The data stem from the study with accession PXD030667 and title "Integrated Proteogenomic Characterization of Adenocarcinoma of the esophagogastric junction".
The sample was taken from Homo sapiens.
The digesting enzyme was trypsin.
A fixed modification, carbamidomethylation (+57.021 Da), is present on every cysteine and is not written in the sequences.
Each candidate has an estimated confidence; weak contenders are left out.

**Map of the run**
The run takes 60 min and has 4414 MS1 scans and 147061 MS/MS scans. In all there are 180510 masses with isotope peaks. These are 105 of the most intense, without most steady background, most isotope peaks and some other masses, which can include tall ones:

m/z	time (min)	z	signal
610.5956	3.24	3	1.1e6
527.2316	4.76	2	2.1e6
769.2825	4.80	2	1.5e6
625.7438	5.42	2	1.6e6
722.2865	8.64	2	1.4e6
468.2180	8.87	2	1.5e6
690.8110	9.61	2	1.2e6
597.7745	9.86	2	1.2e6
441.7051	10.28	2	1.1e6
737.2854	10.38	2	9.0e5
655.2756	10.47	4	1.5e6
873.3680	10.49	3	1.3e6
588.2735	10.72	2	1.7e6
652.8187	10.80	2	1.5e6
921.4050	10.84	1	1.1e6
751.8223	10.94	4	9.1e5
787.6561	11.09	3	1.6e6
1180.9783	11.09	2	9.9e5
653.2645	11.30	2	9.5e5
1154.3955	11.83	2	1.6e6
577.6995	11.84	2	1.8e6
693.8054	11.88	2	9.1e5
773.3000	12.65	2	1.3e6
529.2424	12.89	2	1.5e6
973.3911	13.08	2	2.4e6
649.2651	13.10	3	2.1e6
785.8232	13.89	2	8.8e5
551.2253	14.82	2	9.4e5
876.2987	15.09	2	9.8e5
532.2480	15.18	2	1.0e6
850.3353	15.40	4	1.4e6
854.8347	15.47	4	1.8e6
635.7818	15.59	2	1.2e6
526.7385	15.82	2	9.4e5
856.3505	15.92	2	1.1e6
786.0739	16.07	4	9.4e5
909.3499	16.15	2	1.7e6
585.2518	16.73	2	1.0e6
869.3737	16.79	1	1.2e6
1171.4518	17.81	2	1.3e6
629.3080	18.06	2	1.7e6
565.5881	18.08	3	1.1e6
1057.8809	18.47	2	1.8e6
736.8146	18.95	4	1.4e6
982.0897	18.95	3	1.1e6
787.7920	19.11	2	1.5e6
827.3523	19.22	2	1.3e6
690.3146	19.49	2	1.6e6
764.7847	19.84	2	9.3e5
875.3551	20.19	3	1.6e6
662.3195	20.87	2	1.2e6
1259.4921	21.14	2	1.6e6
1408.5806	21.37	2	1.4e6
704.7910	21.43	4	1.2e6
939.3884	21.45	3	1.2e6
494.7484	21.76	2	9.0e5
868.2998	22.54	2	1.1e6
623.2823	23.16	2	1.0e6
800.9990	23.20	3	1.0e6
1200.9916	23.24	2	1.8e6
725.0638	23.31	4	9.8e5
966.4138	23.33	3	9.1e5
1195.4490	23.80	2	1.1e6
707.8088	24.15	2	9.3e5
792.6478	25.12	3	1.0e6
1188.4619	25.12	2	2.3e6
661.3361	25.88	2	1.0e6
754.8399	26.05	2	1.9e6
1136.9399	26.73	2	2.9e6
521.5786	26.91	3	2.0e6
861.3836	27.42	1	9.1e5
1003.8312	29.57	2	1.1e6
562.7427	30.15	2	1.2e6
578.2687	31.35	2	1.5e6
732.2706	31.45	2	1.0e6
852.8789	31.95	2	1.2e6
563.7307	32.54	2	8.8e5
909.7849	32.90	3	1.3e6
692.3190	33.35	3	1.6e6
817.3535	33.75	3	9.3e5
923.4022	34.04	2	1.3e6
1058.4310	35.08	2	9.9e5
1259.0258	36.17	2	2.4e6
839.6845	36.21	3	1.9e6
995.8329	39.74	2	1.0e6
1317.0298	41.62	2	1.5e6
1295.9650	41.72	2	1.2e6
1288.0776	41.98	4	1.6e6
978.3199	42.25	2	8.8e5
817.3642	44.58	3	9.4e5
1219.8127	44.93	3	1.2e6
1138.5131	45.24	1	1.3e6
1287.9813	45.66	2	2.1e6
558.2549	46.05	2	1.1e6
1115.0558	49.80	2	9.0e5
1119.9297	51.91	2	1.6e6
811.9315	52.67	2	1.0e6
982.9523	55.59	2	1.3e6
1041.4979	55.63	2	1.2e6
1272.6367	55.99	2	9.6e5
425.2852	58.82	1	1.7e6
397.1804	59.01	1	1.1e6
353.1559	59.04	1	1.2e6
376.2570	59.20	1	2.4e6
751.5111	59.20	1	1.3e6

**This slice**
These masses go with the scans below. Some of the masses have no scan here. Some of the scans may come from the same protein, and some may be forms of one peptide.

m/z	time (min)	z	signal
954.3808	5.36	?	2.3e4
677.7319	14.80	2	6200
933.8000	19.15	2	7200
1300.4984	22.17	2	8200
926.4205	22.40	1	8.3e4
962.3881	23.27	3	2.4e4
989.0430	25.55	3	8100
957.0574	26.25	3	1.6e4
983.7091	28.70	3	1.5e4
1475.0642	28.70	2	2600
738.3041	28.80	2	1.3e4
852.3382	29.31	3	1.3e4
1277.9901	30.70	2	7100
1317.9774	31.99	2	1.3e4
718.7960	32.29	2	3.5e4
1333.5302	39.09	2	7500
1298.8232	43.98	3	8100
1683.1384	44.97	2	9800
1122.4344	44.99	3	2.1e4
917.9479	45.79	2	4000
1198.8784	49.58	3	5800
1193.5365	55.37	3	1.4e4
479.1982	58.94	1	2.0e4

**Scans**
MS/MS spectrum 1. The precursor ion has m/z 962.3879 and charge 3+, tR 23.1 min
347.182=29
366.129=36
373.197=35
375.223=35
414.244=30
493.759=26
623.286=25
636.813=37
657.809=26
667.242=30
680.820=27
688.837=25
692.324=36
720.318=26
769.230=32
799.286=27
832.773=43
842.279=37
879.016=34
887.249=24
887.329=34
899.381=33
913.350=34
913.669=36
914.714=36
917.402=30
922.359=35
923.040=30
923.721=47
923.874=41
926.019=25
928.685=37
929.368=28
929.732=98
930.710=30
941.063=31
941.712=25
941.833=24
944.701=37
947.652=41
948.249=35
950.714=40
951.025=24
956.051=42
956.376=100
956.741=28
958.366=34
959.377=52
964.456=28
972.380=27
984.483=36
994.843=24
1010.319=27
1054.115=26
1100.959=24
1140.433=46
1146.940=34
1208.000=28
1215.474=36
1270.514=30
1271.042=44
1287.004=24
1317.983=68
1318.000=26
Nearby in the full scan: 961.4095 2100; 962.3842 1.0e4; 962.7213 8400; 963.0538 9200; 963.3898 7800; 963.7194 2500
Ion assignments:
ion	m/z
y13++	720.318
y24++	1318.000
y4-H3PO4	414.244
y17-H2O++	899.381
b3-H2O	347.182
b10-NH3	1140.433
p-H3PO4+++	929.732
p-CH4SO+++	941.063
p-H2O+++	956.376
Peptide: LHNENAEM[Oxidation]DSDSSSSGTETDLHGS[Phospho]LR (0.25) or LHNENAEM[Oxidation]DSDSSSSGTET[Phospho]DLHGSLR (0.10) or LHNENAEM[Oxidation]DSDSSS[Phospho]SGTETDLHGSLR (0.05) or LHNENAEM[Oxidation]DSDS[Phospho]SSSGTETDLHGSLR (0.05)
The peaks do not settle the modification site.

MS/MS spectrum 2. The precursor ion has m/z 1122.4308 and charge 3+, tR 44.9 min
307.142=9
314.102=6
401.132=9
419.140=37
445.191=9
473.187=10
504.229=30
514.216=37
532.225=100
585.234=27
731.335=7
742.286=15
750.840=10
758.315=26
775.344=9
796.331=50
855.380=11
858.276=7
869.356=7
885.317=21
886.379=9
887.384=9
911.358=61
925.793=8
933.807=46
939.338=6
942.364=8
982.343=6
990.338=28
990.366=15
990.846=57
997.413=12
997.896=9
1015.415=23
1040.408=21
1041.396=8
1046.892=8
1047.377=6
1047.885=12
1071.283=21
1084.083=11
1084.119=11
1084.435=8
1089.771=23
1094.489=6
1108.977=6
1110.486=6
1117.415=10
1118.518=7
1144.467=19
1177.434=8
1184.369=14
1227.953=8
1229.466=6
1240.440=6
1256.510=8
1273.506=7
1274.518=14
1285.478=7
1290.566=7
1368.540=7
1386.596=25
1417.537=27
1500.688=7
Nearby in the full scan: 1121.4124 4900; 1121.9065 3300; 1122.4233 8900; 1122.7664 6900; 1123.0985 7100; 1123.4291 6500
Ion assignments:
ion	m/z
y2	307.142
y4	585.234
y6	796.331
y7	911.358
y8	1040.408
y15++	933.807
y16++	990.338
y17++	1046.892
y20++	1240.440
y23++	1417.537
b4	419.140
b5	532.225
b7	758.315
b8	886.379
b9	1015.415
b10	1144.467
b11	1273.506
b12	1386.596
y17-H3PO4++	997.896
y23-H3PO4++	1368.540
b4-H2O	401.132
b5-H2O	514.216
b8-NH3	869.356
b9-H2O	997.413
a5	504.229
p-H3PO4+++	1089.771
int ESDL	445.191
int PEQEEE	742.286
b8 isotope	887.384
y16++ isotope	990.846
Peptide: SESDLPEQEEEILGS[Phospho]DDDEQEDPNDYCK (0.99)

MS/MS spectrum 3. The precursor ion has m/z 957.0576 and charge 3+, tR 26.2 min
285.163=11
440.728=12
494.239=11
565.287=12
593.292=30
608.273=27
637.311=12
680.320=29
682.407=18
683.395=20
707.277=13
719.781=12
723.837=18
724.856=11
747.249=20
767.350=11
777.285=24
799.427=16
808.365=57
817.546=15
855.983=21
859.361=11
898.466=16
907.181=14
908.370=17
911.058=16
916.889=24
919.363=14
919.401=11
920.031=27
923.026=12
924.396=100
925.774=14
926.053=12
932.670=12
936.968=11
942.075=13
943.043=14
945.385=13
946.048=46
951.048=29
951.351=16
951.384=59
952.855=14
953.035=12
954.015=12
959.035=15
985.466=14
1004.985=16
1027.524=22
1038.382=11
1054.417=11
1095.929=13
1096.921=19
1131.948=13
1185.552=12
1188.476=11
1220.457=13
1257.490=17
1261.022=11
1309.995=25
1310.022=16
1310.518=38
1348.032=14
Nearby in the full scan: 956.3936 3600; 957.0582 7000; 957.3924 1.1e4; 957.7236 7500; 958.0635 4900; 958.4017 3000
Ion assignments:
ion	m/z
y5++	285.163
y6	682.407
y8	898.466
y9	1027.524
y11++	593.292
y13++	680.320
y14++	723.837
y15++	767.350
y17++	908.370
y20++	1095.929
y22++	1188.476
y24++	1310.022
y25+++	919.363
b4	494.239
b5	608.273
b7	808.365
b9	1054.417
b25++	1348.032
y8-H2O++	440.728
y18-H3PO4++	916.889
y24-H3PO4++	1261.022
b13-NH3++	747.249
p-H3PO4+++	924.396
p-H2O+++	951.048
p-NH3+++	951.384
y24++ isotope	1310.518
Peptide: LHNENAEMDS[Phospho]DSSSSGTETDLHGSLR (0.70) or LHNENAEMDSDS[Phospho]SSSGTETDLHGSLR (0.10) or LHNENAEMDSDSS[Phospho]SSGTETDLHGSLR (0.05) or LHNENAEMDSDSSSS[Phospho]GTETDLHGSLR (0.05)
The peaks do not settle the modification site.

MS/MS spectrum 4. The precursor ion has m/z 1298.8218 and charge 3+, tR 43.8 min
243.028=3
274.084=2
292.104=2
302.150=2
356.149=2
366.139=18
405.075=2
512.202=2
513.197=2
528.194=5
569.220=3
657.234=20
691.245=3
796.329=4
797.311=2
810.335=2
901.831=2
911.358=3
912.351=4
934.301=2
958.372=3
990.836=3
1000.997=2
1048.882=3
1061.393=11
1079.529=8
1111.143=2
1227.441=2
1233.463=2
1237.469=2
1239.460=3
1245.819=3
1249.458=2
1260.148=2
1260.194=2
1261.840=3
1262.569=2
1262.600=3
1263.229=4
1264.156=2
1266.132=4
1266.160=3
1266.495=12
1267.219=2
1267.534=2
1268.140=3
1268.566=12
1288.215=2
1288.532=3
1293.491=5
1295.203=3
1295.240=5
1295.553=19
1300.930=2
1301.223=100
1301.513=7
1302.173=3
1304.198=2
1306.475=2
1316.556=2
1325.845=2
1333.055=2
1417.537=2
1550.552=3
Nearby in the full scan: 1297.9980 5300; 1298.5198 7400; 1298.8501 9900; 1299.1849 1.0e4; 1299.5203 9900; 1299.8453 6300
Ion assignments:
ion	m/z
y6	796.329
y7	911.358
y23++	1417.537
b10	1061.393
b16++	901.831
b17++	958.372
b22-NH3++	1233.463
p-H3PO4+++	1266.160
p-H3PO4+++ isotope	1266.495
Peptide: GS[Phospho]APHSESDLPEQEEEILGS[Phospho]DDDEQEDPNDYCK (0.20) or GSAPHS[Phospho]ESDLPEQEEEILGS[Phospho]DDDEQEDPNDYCK (0.20) or GSAPHSES[Phospho]DLPEQEEEILGS[Phospho]DDDEQEDPNDYCK (0.15)
The peaks do not settle the modification site.

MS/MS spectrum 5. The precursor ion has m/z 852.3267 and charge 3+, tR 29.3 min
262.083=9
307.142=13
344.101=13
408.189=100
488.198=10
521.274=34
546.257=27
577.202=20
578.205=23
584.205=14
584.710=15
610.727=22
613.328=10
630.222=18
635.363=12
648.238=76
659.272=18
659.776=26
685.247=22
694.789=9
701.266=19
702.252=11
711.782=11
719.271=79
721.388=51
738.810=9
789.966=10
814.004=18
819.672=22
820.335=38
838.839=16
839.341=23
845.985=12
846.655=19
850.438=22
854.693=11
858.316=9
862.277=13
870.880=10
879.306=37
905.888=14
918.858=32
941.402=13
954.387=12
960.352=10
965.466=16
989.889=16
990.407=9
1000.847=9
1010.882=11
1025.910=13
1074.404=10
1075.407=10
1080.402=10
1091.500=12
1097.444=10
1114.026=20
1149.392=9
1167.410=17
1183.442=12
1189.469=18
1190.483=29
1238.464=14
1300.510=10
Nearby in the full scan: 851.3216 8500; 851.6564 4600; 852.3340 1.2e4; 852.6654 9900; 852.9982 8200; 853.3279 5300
Ion assignments:
ion	m/z
y2	307.142
y3	408.189
y4	521.274
y6	721.388
y7	850.438
y8	965.466
y10	1189.469
y11++	659.272
y12++	694.789
y15++	838.839
y16++	918.858
y17++	954.387
y18++	989.889
y20++	1097.444
b6	577.202
b7	648.238
b8	719.271
b9	879.306
b12	1167.410
b13	1238.464
y10-H3PO4	1091.500
y10-H3PO4++	546.257
y11-NH3	1300.510
b4-H2O	344.101
b7-H2O	630.222
b8-H2O	701.266
b8-NH3	702.252
b9-NH3	862.277
b12-H2O	1149.392
p-H3PO4+++	819.672
p-NH3+++	846.655
int TC	262.083
y11++ isotope	659.776
y15++ isotope	839.341
Peptide: GGSCSQAACSNSAQGS[Phospho]DESLITCK (0.99)

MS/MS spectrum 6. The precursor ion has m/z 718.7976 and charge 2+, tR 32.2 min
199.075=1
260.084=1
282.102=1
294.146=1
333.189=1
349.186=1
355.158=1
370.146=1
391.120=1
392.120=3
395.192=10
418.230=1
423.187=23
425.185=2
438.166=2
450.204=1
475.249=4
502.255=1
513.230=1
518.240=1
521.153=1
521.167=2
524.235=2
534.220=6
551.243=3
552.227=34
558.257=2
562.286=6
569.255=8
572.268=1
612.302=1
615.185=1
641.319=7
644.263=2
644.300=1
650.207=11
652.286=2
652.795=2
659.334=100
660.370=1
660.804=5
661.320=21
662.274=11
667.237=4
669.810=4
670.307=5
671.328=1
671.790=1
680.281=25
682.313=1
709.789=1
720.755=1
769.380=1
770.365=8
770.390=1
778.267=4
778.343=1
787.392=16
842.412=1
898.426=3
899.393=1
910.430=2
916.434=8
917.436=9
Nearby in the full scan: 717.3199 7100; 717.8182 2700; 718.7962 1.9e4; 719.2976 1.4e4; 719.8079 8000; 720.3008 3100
Ion assignments: nothing assigned
Peptide: none found

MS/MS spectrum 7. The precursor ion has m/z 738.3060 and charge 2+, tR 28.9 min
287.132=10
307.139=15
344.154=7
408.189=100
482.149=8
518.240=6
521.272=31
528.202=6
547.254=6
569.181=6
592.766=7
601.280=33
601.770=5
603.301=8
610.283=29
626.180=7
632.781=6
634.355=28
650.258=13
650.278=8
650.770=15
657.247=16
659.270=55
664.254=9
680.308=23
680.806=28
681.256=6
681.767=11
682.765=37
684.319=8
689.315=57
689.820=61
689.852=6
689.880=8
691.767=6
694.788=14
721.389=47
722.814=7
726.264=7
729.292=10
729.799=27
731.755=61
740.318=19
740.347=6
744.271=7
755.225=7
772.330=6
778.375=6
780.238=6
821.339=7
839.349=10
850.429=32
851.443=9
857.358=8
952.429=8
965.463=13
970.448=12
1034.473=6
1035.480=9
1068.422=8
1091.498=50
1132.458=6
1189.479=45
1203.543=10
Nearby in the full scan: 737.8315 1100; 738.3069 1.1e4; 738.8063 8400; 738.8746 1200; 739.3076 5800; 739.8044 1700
Relative to scan 5, this peptide measures about 1079.36 Da lighter. Recurring here: scan 5's y3, y4, y6, y7, y8, y10, y11++ and y12++.
Ion assignments:
ion	m/z
y2	307.139
y3	408.189
y4	521.272
y5	634.355
y6	721.389
y7	850.429
y8	965.463
y9	1132.458
y10	1189.479
y11++	659.270
y12++	694.788
b3	287.132
b4	344.154
b6	626.180
b7	755.225
b10	1068.422
y9-H3PO4	1034.473
y10-H3PO4	1091.498
y11-H3PO4++	610.283
y11-H2O++	650.258
b6-H3PO4	528.202
b7-H3PO4	657.247
b8-H3PO4	744.271
b9-H3PO4	857.358
b10-H3PO4	970.448
p-H3PO4++	689.315
p-H2O++	729.292
p-NH3++	729.799
p-H3PO4++ isotope	689.820
Peptide: SAQGS[Phospho]DESLITCK (0.99)

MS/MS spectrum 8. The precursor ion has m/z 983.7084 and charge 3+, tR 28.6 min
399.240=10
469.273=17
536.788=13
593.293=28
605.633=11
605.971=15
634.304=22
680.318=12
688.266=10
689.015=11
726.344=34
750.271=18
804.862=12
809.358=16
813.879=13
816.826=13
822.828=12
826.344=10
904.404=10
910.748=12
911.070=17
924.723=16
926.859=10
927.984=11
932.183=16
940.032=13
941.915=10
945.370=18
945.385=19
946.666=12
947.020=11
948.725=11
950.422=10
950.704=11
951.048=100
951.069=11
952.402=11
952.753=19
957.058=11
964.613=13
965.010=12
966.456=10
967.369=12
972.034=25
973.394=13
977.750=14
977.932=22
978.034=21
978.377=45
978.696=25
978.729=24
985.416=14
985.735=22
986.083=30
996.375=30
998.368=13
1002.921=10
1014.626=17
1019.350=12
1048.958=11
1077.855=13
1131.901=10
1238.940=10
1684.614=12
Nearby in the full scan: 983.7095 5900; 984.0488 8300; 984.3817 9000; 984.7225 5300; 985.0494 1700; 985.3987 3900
Ion assignments: nothing assigned
Peptide: no reliable match

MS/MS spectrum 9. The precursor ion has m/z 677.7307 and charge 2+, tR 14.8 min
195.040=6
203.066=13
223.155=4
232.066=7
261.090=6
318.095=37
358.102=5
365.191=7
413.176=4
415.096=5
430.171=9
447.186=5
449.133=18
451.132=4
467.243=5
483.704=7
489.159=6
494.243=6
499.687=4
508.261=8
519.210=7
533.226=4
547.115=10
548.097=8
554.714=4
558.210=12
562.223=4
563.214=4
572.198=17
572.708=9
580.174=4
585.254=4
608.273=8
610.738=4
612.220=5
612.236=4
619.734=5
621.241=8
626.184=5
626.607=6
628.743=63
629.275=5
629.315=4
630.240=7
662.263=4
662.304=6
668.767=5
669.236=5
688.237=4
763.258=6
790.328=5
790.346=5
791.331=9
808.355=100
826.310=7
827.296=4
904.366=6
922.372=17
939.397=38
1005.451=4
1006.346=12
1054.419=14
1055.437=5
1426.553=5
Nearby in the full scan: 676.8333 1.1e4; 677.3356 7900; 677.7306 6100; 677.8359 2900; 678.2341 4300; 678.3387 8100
Ion assignments:
ion	m/z
y4	547.115
b3	365.191
b5	608.273
b7	808.355
b8	939.397
b9	1054.419
y2-H3PO4	203.066
y3-H3PO4	318.095
y4-H3PO4	449.133
y7-H3PO4	763.258
y9-H3PO4	1006.346
y10-H3PO4++	572.198
b7-H2O	790.346
b7-NH3	791.331
b8-NH3	922.372
b10-H3PO4++	562.223
a2	223.155
p-H3PO4++	628.743
int EM	261.090
Peptide: LHNENAEMDS[Phospho]D (0.99)

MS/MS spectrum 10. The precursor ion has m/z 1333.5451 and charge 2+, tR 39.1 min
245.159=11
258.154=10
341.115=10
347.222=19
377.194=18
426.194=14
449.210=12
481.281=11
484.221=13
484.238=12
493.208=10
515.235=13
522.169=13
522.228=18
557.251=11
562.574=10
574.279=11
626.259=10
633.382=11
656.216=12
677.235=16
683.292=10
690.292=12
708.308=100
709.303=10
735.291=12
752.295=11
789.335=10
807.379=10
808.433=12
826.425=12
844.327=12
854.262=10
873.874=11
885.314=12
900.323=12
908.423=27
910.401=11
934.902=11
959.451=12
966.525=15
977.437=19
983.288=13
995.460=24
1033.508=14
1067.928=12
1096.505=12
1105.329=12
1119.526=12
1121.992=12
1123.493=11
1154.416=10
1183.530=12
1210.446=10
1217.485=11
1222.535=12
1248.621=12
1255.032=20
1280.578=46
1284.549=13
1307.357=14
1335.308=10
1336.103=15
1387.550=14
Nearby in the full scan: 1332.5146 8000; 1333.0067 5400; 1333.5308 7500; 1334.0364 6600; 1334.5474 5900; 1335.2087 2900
Ion assignments:
ion	m/z
y5	522.228
y6	708.308
y7	807.379
y8	908.423
y9	995.460
y10	1096.505
y11	1183.530
y12	1280.578
b5	515.235
y6-H2O	690.292
y9-H2O	977.437
y20-NH3++	1067.928
b7-H2O	683.292
p-H3PO4++	1284.549
Peptide: ASNLEGESNSS[Phospho]ETPSTSTVWGGTCK (0.25) or ASNLEGESNSSET[Phospho]PSTSTVWGGTCK (0.25) or ASNLEGESNS[Phospho]SETPSTSTVWGGTCK (0.20) or ASNLEGES[Phospho]NSSETPSTSTVWGGTCK (0.15)
The peaks do not settle the modification site.

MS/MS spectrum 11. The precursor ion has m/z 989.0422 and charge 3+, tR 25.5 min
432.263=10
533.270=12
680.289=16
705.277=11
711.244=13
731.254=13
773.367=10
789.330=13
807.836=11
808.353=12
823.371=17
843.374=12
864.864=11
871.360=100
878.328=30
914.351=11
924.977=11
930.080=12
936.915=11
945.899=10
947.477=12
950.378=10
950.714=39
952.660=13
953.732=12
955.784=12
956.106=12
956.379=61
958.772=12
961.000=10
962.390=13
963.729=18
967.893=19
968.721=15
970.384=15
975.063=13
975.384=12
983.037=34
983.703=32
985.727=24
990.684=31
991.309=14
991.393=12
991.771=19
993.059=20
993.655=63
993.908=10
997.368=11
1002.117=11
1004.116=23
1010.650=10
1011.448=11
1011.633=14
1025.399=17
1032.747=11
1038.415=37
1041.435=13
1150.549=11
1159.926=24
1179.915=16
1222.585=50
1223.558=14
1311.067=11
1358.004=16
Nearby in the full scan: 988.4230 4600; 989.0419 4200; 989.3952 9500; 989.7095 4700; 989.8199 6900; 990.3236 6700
Ion assignments: nothing assigned
Peptide: no reliable match

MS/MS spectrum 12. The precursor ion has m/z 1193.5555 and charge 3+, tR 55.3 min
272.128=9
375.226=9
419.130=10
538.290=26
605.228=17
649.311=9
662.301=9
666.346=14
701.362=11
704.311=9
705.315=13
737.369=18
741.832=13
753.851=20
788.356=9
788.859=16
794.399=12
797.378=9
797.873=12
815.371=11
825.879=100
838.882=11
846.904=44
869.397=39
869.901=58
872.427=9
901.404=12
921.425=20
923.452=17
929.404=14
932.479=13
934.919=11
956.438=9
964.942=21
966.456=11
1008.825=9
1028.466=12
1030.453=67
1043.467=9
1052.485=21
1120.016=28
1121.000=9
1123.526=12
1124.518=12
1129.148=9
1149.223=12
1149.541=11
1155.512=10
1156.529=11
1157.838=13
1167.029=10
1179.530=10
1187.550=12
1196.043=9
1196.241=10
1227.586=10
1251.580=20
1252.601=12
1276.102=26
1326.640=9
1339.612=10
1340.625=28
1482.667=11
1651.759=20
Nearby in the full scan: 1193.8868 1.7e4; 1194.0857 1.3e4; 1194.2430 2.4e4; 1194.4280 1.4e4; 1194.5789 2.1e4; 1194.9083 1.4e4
Ion assignments:
ion	m/z
y3	375.226
y4	538.290
y5	666.346
y6	794.399
y7	923.452
y8	1052.485
y9	1123.526
y10	1251.580
y13	1482.667
y13++	741.832
y15++	825.879
y16++	869.397
y17++	934.919
y21++	1120.016
b6	605.228
b8	815.371
b9	929.404
b10	1030.453
b13	1340.625
y5-NH3	649.311
y12-H2O++	704.311
b10-H3PO4	932.479
p-H2O+++	1187.550
int PS[Phospho]PG	419.130
y16++ isotope	869.901
Peptide: SVPS[Phospho]PGPLNTPVNPSSVMSPAGSSQAEEQQYLDK (0.80) or S[Phospho]VPSPGPLNTPVNPSSVMSPAGSSQAEEQQYLDK (0.15)
The peaks do not settle the modification site.

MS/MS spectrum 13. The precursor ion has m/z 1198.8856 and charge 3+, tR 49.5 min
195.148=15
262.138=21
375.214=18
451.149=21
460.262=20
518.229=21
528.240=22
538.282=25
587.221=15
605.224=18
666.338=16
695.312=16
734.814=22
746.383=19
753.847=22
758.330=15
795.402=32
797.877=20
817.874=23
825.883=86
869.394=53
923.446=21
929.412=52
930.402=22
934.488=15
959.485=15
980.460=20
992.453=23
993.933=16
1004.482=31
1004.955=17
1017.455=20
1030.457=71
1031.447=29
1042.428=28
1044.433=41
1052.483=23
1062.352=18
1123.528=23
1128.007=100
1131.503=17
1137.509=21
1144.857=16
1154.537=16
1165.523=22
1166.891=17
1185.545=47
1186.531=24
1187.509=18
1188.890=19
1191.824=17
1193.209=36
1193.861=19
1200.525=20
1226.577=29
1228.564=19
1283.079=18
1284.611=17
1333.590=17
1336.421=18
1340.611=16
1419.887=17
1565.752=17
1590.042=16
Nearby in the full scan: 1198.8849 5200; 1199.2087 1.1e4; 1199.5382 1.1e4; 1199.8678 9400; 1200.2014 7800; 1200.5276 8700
Ion assignments:
ion	m/z
y2	262.138
y4	538.282
y5	666.338
y7	923.446
y8	1052.483
y9	1123.528
y15++	825.883
y16++	869.394
y18++	992.453
y21++	1128.007
y24++	1283.079
y25++	1333.590
b4	451.149
b6	605.224
b9	929.412
b10	1030.457
b12	1226.577
b13	1340.611
y8-NH3++	518.229
b6-H2O	587.221
p-NH3+++	1193.209
int PAGSSQ	528.240
Peptide: SVPS[Phospho]PGPLNTPVNPSSVM[Oxidation]SPAGSSQAEEQQYLDK (0.80) or S[Phospho]VPSPGPLNTPVNPSSVM[Oxidation]SPAGSSQAEEQQYLDK (0.10)
The peaks do not settle the modification site.

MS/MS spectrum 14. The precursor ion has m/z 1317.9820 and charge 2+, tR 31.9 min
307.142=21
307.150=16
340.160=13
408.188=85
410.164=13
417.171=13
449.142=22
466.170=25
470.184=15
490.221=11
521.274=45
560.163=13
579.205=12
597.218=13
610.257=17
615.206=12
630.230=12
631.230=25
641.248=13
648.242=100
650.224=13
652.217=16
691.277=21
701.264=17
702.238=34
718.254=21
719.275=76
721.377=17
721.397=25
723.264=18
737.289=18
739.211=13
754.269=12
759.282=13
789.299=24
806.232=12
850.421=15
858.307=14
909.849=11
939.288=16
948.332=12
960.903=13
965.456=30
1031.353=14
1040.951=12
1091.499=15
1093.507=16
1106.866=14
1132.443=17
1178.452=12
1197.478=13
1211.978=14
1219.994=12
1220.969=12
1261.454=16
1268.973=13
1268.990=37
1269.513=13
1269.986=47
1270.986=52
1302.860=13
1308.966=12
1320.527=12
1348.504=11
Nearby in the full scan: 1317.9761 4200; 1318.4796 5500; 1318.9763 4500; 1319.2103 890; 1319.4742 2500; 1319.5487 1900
Compared with scan 5, this peptide measures about 79.99 Da heavier. Recurring here: scan 5's b7, b8, y2, y3, y4, y6, y7 and y8.
Ion assignments:
ion	m/z
y2	307.142
y3	408.188
y4	521.274
y6	721.397
y7	850.421
y8	965.456
y9	1132.443
b5	449.142
b7	648.242
b8	719.275
y10-H3PO4	1091.499
y16-H3PO4++	909.849
y22-H3PO4++	1211.978
b7-H2O	630.230
b8-H2O	701.264
b8-NH3	702.238
b10-H2O	948.332
b14-H3PO4	1348.504
a8	691.277
p-H3PO4++	1268.990
p-H2O++	1308.966
Peptide: GGSCSQAACSNS[Phospho]AQGS[Phospho]DESLITCK (0.55) or GGSCSQAACS[Phospho]NSAQGS[Phospho]DESLITCK (0.45)
The peaks do not settle the modification site.

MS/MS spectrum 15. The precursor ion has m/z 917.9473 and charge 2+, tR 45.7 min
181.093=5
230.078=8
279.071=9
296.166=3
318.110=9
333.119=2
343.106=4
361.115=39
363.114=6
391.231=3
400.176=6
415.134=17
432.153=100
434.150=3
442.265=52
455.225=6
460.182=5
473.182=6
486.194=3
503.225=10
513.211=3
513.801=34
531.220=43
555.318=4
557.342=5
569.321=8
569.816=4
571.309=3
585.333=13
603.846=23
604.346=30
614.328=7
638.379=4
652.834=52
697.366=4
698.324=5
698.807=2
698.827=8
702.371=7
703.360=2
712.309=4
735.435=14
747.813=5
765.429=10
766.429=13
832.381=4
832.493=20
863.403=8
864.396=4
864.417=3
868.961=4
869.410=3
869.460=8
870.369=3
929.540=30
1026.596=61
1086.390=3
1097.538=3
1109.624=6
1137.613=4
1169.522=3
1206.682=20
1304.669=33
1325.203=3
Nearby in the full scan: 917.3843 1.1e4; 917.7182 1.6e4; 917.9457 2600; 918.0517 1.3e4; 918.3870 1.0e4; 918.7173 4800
Ion assignments:
ion	m/z
y4	442.265
y6	638.379
y7	735.435
y8	832.493
y9	929.540
y10	1026.596
y10++	513.801
y12	1304.669
y12++	652.834
y13++	702.371
b2	230.078
b3	361.115
b4	432.153
b5	531.220
y11-H3PO4	1109.624
y11-H3PO4++	555.318
y12-H3PO4	1206.682
y12-H3PO4++	603.846
b3-H2O	343.106
b4-NH3	415.134
b5-H2O	513.211
a3	333.119
a5	503.225
p-H3PO4++	868.961
int PT[Phospho]	279.071
int DMA	318.110
int PPPV	391.231
int PPPPPV	585.333
y12-H3PO4++ isotope	604.346
p-H3PO4++ isotope	869.460
Peptide: NDMAVPT[Phospho]PPPPPVPPTK (0.99)

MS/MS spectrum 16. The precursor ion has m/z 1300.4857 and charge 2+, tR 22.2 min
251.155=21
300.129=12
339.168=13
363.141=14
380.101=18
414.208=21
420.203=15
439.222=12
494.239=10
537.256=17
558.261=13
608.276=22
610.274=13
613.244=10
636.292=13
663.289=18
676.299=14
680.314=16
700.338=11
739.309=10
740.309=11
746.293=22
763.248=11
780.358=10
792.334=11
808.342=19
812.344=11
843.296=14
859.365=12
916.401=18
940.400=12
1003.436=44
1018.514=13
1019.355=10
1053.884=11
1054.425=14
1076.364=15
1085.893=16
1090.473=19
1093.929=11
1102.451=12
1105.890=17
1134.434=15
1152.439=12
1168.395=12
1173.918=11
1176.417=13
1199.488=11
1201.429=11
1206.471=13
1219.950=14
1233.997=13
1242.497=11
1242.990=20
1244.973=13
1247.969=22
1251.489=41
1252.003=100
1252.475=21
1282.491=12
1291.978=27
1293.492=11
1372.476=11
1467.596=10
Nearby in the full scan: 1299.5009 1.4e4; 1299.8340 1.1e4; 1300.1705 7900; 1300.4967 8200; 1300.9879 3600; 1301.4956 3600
Ion assignments:
ion	m/z
y3	300.129
y8	859.365
y9	916.401
y10	1003.436
y11	1090.473
y20++	1053.884
b4	494.239
b5	608.276
b9	1054.425
b23++	1247.969
y7-H2O	740.309
b20-NH3++	1085.893
p-H3PO4++	1251.489
p-NH3++	1291.978
Peptide: LHNENAEMDS[Phospho]DSSSSGTETDLHGS (0.50) or LHNENAEMDSDS[Phospho]SSSGTETDLHGS (0.20) or LHNENAEMDSDSS[Phospho]SSGTETDLHGS (0.10) or LHNENAEMDSDSSS[Phospho]SGTETDLHGS (0.05)
The peaks do not settle the modification site.

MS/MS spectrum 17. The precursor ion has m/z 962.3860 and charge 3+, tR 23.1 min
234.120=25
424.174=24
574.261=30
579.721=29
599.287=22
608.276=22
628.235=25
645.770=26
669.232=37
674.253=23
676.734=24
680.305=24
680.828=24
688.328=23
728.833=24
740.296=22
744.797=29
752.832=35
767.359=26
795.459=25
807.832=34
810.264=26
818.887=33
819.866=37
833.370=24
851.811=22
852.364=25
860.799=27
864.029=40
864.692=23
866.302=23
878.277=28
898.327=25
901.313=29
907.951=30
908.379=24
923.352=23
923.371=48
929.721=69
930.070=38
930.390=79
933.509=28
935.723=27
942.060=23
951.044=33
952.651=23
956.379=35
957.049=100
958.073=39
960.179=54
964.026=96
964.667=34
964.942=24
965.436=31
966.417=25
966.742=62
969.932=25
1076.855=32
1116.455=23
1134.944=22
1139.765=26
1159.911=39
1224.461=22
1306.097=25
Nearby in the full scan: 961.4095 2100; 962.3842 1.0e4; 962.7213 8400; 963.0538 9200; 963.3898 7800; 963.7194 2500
Ion assignments:
ion	m/z
y15++	767.359
y17++	908.379
b5	608.276
b11++	676.734
p-H3PO4+++	929.721
p-H2O+++	956.379
Peptide: LHNENAEM[Oxidation]DS[Phospho]DSSSSGTETDLHGSLR (0.35) or LHNENAEM[Oxidation]DSDSSSSGTET[Phospho]DLHGSLR (0.05)
The peaks do not settle the modification site.

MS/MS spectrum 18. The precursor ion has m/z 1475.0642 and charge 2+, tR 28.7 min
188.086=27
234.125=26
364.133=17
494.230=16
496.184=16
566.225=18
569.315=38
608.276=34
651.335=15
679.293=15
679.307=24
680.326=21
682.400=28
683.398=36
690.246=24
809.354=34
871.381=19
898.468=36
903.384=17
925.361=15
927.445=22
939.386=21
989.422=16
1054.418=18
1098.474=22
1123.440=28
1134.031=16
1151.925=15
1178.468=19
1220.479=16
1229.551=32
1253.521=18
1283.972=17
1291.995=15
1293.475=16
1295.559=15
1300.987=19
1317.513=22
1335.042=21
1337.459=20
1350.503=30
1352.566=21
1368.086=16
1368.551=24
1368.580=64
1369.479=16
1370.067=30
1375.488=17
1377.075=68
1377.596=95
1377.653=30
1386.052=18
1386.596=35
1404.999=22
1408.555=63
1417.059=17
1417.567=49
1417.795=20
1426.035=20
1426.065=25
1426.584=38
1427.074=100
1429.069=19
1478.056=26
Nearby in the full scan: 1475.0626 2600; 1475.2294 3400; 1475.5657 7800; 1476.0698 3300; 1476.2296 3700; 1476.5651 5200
Ion assignments:
ion	m/z
y5	569.315
y6	682.400
y8	898.468
y12	1352.566
b4	494.230
b5	608.276
b6	679.307
b8	939.386
b9	1054.418
y23-H2O++	1283.972
y24-H3PO4++	1300.987
b10-H3PO4	1123.440
p-H3PO4++	1426.065
Peptide: LHNENAEMDS[Phospho]DSSSS[Phospho]GTETDLHGSLR (0.15) or LHNENAEMDS[Phospho]DSSSSGT[Phospho]ETDLHGSLR (0.15) or LHNENAEMDS[Phospho]DSSS[Phospho]SGTETDLHGSLR (0.10) or LHNENAEMDS[Phospho]DS[Phospho]SSSGTETDLHGSLR (0.10)
The peaks do not settle the modification site.

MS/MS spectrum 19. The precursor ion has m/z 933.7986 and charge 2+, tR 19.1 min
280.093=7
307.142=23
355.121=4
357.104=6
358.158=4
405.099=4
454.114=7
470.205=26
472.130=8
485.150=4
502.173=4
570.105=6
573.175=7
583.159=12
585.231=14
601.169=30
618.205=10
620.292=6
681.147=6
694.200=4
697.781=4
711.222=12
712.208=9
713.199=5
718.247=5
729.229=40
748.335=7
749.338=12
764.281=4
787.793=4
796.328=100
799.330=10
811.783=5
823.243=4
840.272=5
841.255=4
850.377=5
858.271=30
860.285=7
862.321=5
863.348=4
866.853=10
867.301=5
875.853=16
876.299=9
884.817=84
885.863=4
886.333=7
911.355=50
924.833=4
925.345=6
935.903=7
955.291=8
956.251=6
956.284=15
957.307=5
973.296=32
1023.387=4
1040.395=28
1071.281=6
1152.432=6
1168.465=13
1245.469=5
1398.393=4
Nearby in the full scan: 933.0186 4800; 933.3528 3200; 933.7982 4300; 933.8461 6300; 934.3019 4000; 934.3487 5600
Compared with scan 2, the neutral mass is about 1498.69 Da lighter. Recurring here: scan 2's y2, y4, y6, y7 and y8.
Ion assignments:
ion	m/z
y2	307.142
y3	470.205
y4	585.231
y6	796.328
y7	911.355
y8	1040.395
y9	1168.465
y12++	764.281
b5	570.105
b8	956.251
b9	1071.281
b4-H3PO4	357.104
b5-H3PO4	472.130
b6-H3PO4	601.169
b6-H2O	681.147
b7-H3PO4	729.229
b8-H3PO4	858.271
b9-H3PO4	973.296
p-H3PO4++	884.817
Peptide: GS[Phospho]DDDEQEDPNDYCK (0.99)

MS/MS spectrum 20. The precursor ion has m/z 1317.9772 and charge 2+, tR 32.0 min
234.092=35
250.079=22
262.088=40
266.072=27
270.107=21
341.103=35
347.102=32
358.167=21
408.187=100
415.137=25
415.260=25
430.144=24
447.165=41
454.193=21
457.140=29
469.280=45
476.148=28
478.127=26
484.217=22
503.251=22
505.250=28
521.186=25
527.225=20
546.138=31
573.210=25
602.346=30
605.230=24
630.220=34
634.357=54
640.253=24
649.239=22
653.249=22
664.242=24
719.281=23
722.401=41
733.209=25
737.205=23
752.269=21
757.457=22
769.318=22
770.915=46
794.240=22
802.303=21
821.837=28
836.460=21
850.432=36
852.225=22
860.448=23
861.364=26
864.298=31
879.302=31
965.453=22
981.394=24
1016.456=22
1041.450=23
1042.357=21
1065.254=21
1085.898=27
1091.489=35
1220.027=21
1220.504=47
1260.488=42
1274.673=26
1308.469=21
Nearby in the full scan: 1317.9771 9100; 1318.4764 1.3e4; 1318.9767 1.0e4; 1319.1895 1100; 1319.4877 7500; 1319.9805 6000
Compared with scan 5, this peptide measures about 79.98 Da heavier. Shared peaks include scan 5's b8, b9, y3, y7 and y8.
Ion assignments:
ion	m/z
y3	408.187
y5	634.357
y7	850.432
y8	965.453
b8	719.281
b9	879.302
y10-H3PO4	1091.489
b7-H2O	630.220
Peptide: GGSCSQAACSNS[Phospho]AQGS[Phospho]DESLITCK (0.55) or GGSCSQAACS[Phospho]NSAQGS[Phospho]DESLITCK (0.30)
The peaks do not settle the modification site.

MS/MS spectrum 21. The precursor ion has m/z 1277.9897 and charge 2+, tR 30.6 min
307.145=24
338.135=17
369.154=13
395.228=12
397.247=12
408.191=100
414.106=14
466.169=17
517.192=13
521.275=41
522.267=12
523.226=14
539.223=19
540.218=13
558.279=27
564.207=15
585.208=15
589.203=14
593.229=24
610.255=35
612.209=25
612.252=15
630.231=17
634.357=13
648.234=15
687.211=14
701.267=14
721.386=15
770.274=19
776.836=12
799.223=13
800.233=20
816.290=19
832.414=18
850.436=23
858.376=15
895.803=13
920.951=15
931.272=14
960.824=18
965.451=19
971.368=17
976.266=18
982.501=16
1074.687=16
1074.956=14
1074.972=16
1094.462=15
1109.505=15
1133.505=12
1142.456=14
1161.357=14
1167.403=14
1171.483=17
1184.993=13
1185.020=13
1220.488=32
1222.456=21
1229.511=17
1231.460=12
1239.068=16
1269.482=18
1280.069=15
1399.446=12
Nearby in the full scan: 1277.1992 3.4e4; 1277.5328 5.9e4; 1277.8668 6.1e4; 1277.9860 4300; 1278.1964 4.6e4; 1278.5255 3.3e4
Same neutral mass as scan 5, at another charge. A modification may sit on another residue here, which would move the fragments between the two sites. The peaks in common include that scan's b7, y2, y3, y4, y6, y7 and y8.
Ion assignments:
ion	m/z
y2	307.145
y3	408.191
y4	521.275
y5	634.357
y6	721.386
y7	850.436
y8	965.451
y10	1109.505
b7	648.234
y7-H2O	832.414
b7-H2O	630.231
b8-H2O	701.267
p-NH3++	1269.482
Peptide: GGSCSQAACSNS[Phospho]AQGSDESLITCK (0.50) or GGSCSQAACS[Phospho]NSAQGSDESLITCK (0.20) or GGSCS[Phospho]QAACSNSAQGSDESLITCK (0.05) or GGS[Phospho]CSQAACSNSAQGSDESLITCK (0.05)
The peaks do not settle the modification site.

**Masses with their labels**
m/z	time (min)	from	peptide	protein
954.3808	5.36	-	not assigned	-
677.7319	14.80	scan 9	LHNENAEMDS[Phospho]D	UBE2Z
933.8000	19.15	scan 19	GS[Phospho]DDDEQEDPNDYCK	SRPK1
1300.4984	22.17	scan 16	LHNENAEMDS[Phospho]DSSSSGTETDLHGS (site uncertain)	UBE2Z
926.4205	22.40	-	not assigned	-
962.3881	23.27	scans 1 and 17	LHNENAEM[Oxidation]DS[Phospho]DSSSSGTETDLHGSLR (only a guess)	UBE2Z, if the peptide is right
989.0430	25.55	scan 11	not assigned	-
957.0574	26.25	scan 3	LHNENAEMDS[Phospho]DSSSSGTETDLHGSLR (site uncertain)	UBE2Z
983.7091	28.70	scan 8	not assigned	-
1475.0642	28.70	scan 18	LHNENAEMDS[Phospho]DSSSS[Phospho]GTETDLHGSLR (only a guess)	UBE2Z, if the peptide is right
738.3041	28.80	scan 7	SAQGS[Phospho]DESLITCK	HLA-C
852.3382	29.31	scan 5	GGSCSQAACSNSAQGS[Phospho]DESLITCK	HLA-C
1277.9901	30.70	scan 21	GGSCSQAACSNS[Phospho]AQGSDESLITCK (site uncertain)	HLA-C
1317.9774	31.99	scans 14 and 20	GGSCSQAACSNS[Phospho]AQGS[Phospho]DESLITCK (site uncertain)	HLA-C
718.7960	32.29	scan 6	not assigned	-
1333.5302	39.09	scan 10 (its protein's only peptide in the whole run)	ASNLEGESNSS[Phospho]ETPSTSTVWGGTCK (site uncertain)	SRBD1 (rests on one peptide)
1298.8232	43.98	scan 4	GS[Phospho]APHSESDLPEQEEEILGS[Phospho]DDDEQEDPNDYCK (only a guess)	SRPK1, if the peptide is right
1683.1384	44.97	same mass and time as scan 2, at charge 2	SESDLPEQEEEILGS[Phospho]DDDEQEDPNDYCK	SRPK1
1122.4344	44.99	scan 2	SESDLPEQEEEILGS[Phospho]DDDEQEDPNDYCK	SRPK1
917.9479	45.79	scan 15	NDMAVPT[Phospho]PPPPPVPPTK	MED15
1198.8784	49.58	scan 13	SVPS[Phospho]PGPLNTPVNPSSVM[Oxidation]SPAGSSQAEEQQYLDK (site uncertain)	MED15
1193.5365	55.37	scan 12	SVPS[Phospho]PGPLNTPVNPSSVMSPAGSSQAEEQQYLDK (site uncertain)	MED15
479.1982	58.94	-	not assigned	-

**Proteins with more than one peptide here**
- Scans 2 and 19: 2 peptides of SRSF protein kinase 1 (SRPK1, Q96SB4). These scans cover residues 37-64 of its 655 residues. Scan 4 may belong here too.
- Scans 3, 9 and 16: 3 peptides of Ubiquitin-conjugating enzyme E2 Z (UBE2Z, Q9H832). These scans cover residues 328-353 of its 354 residues. Scans 1, 17 and 18 may belong here too.
- Scans 5, 7, 14, 20 and 21: 2 peptides of HLA class I histocompatibility antigen, C alpha chain (HLA-C, P10321). These scans cover residues 342-365 of its 366 residues.
- Scans 12, 13 and 15: 2 peptides of Mediator of RNA polymerase II transcription subunit 15 (MED15, Q96RN5). These scans cover residues 502-535 and 597-613 of its 788 residues.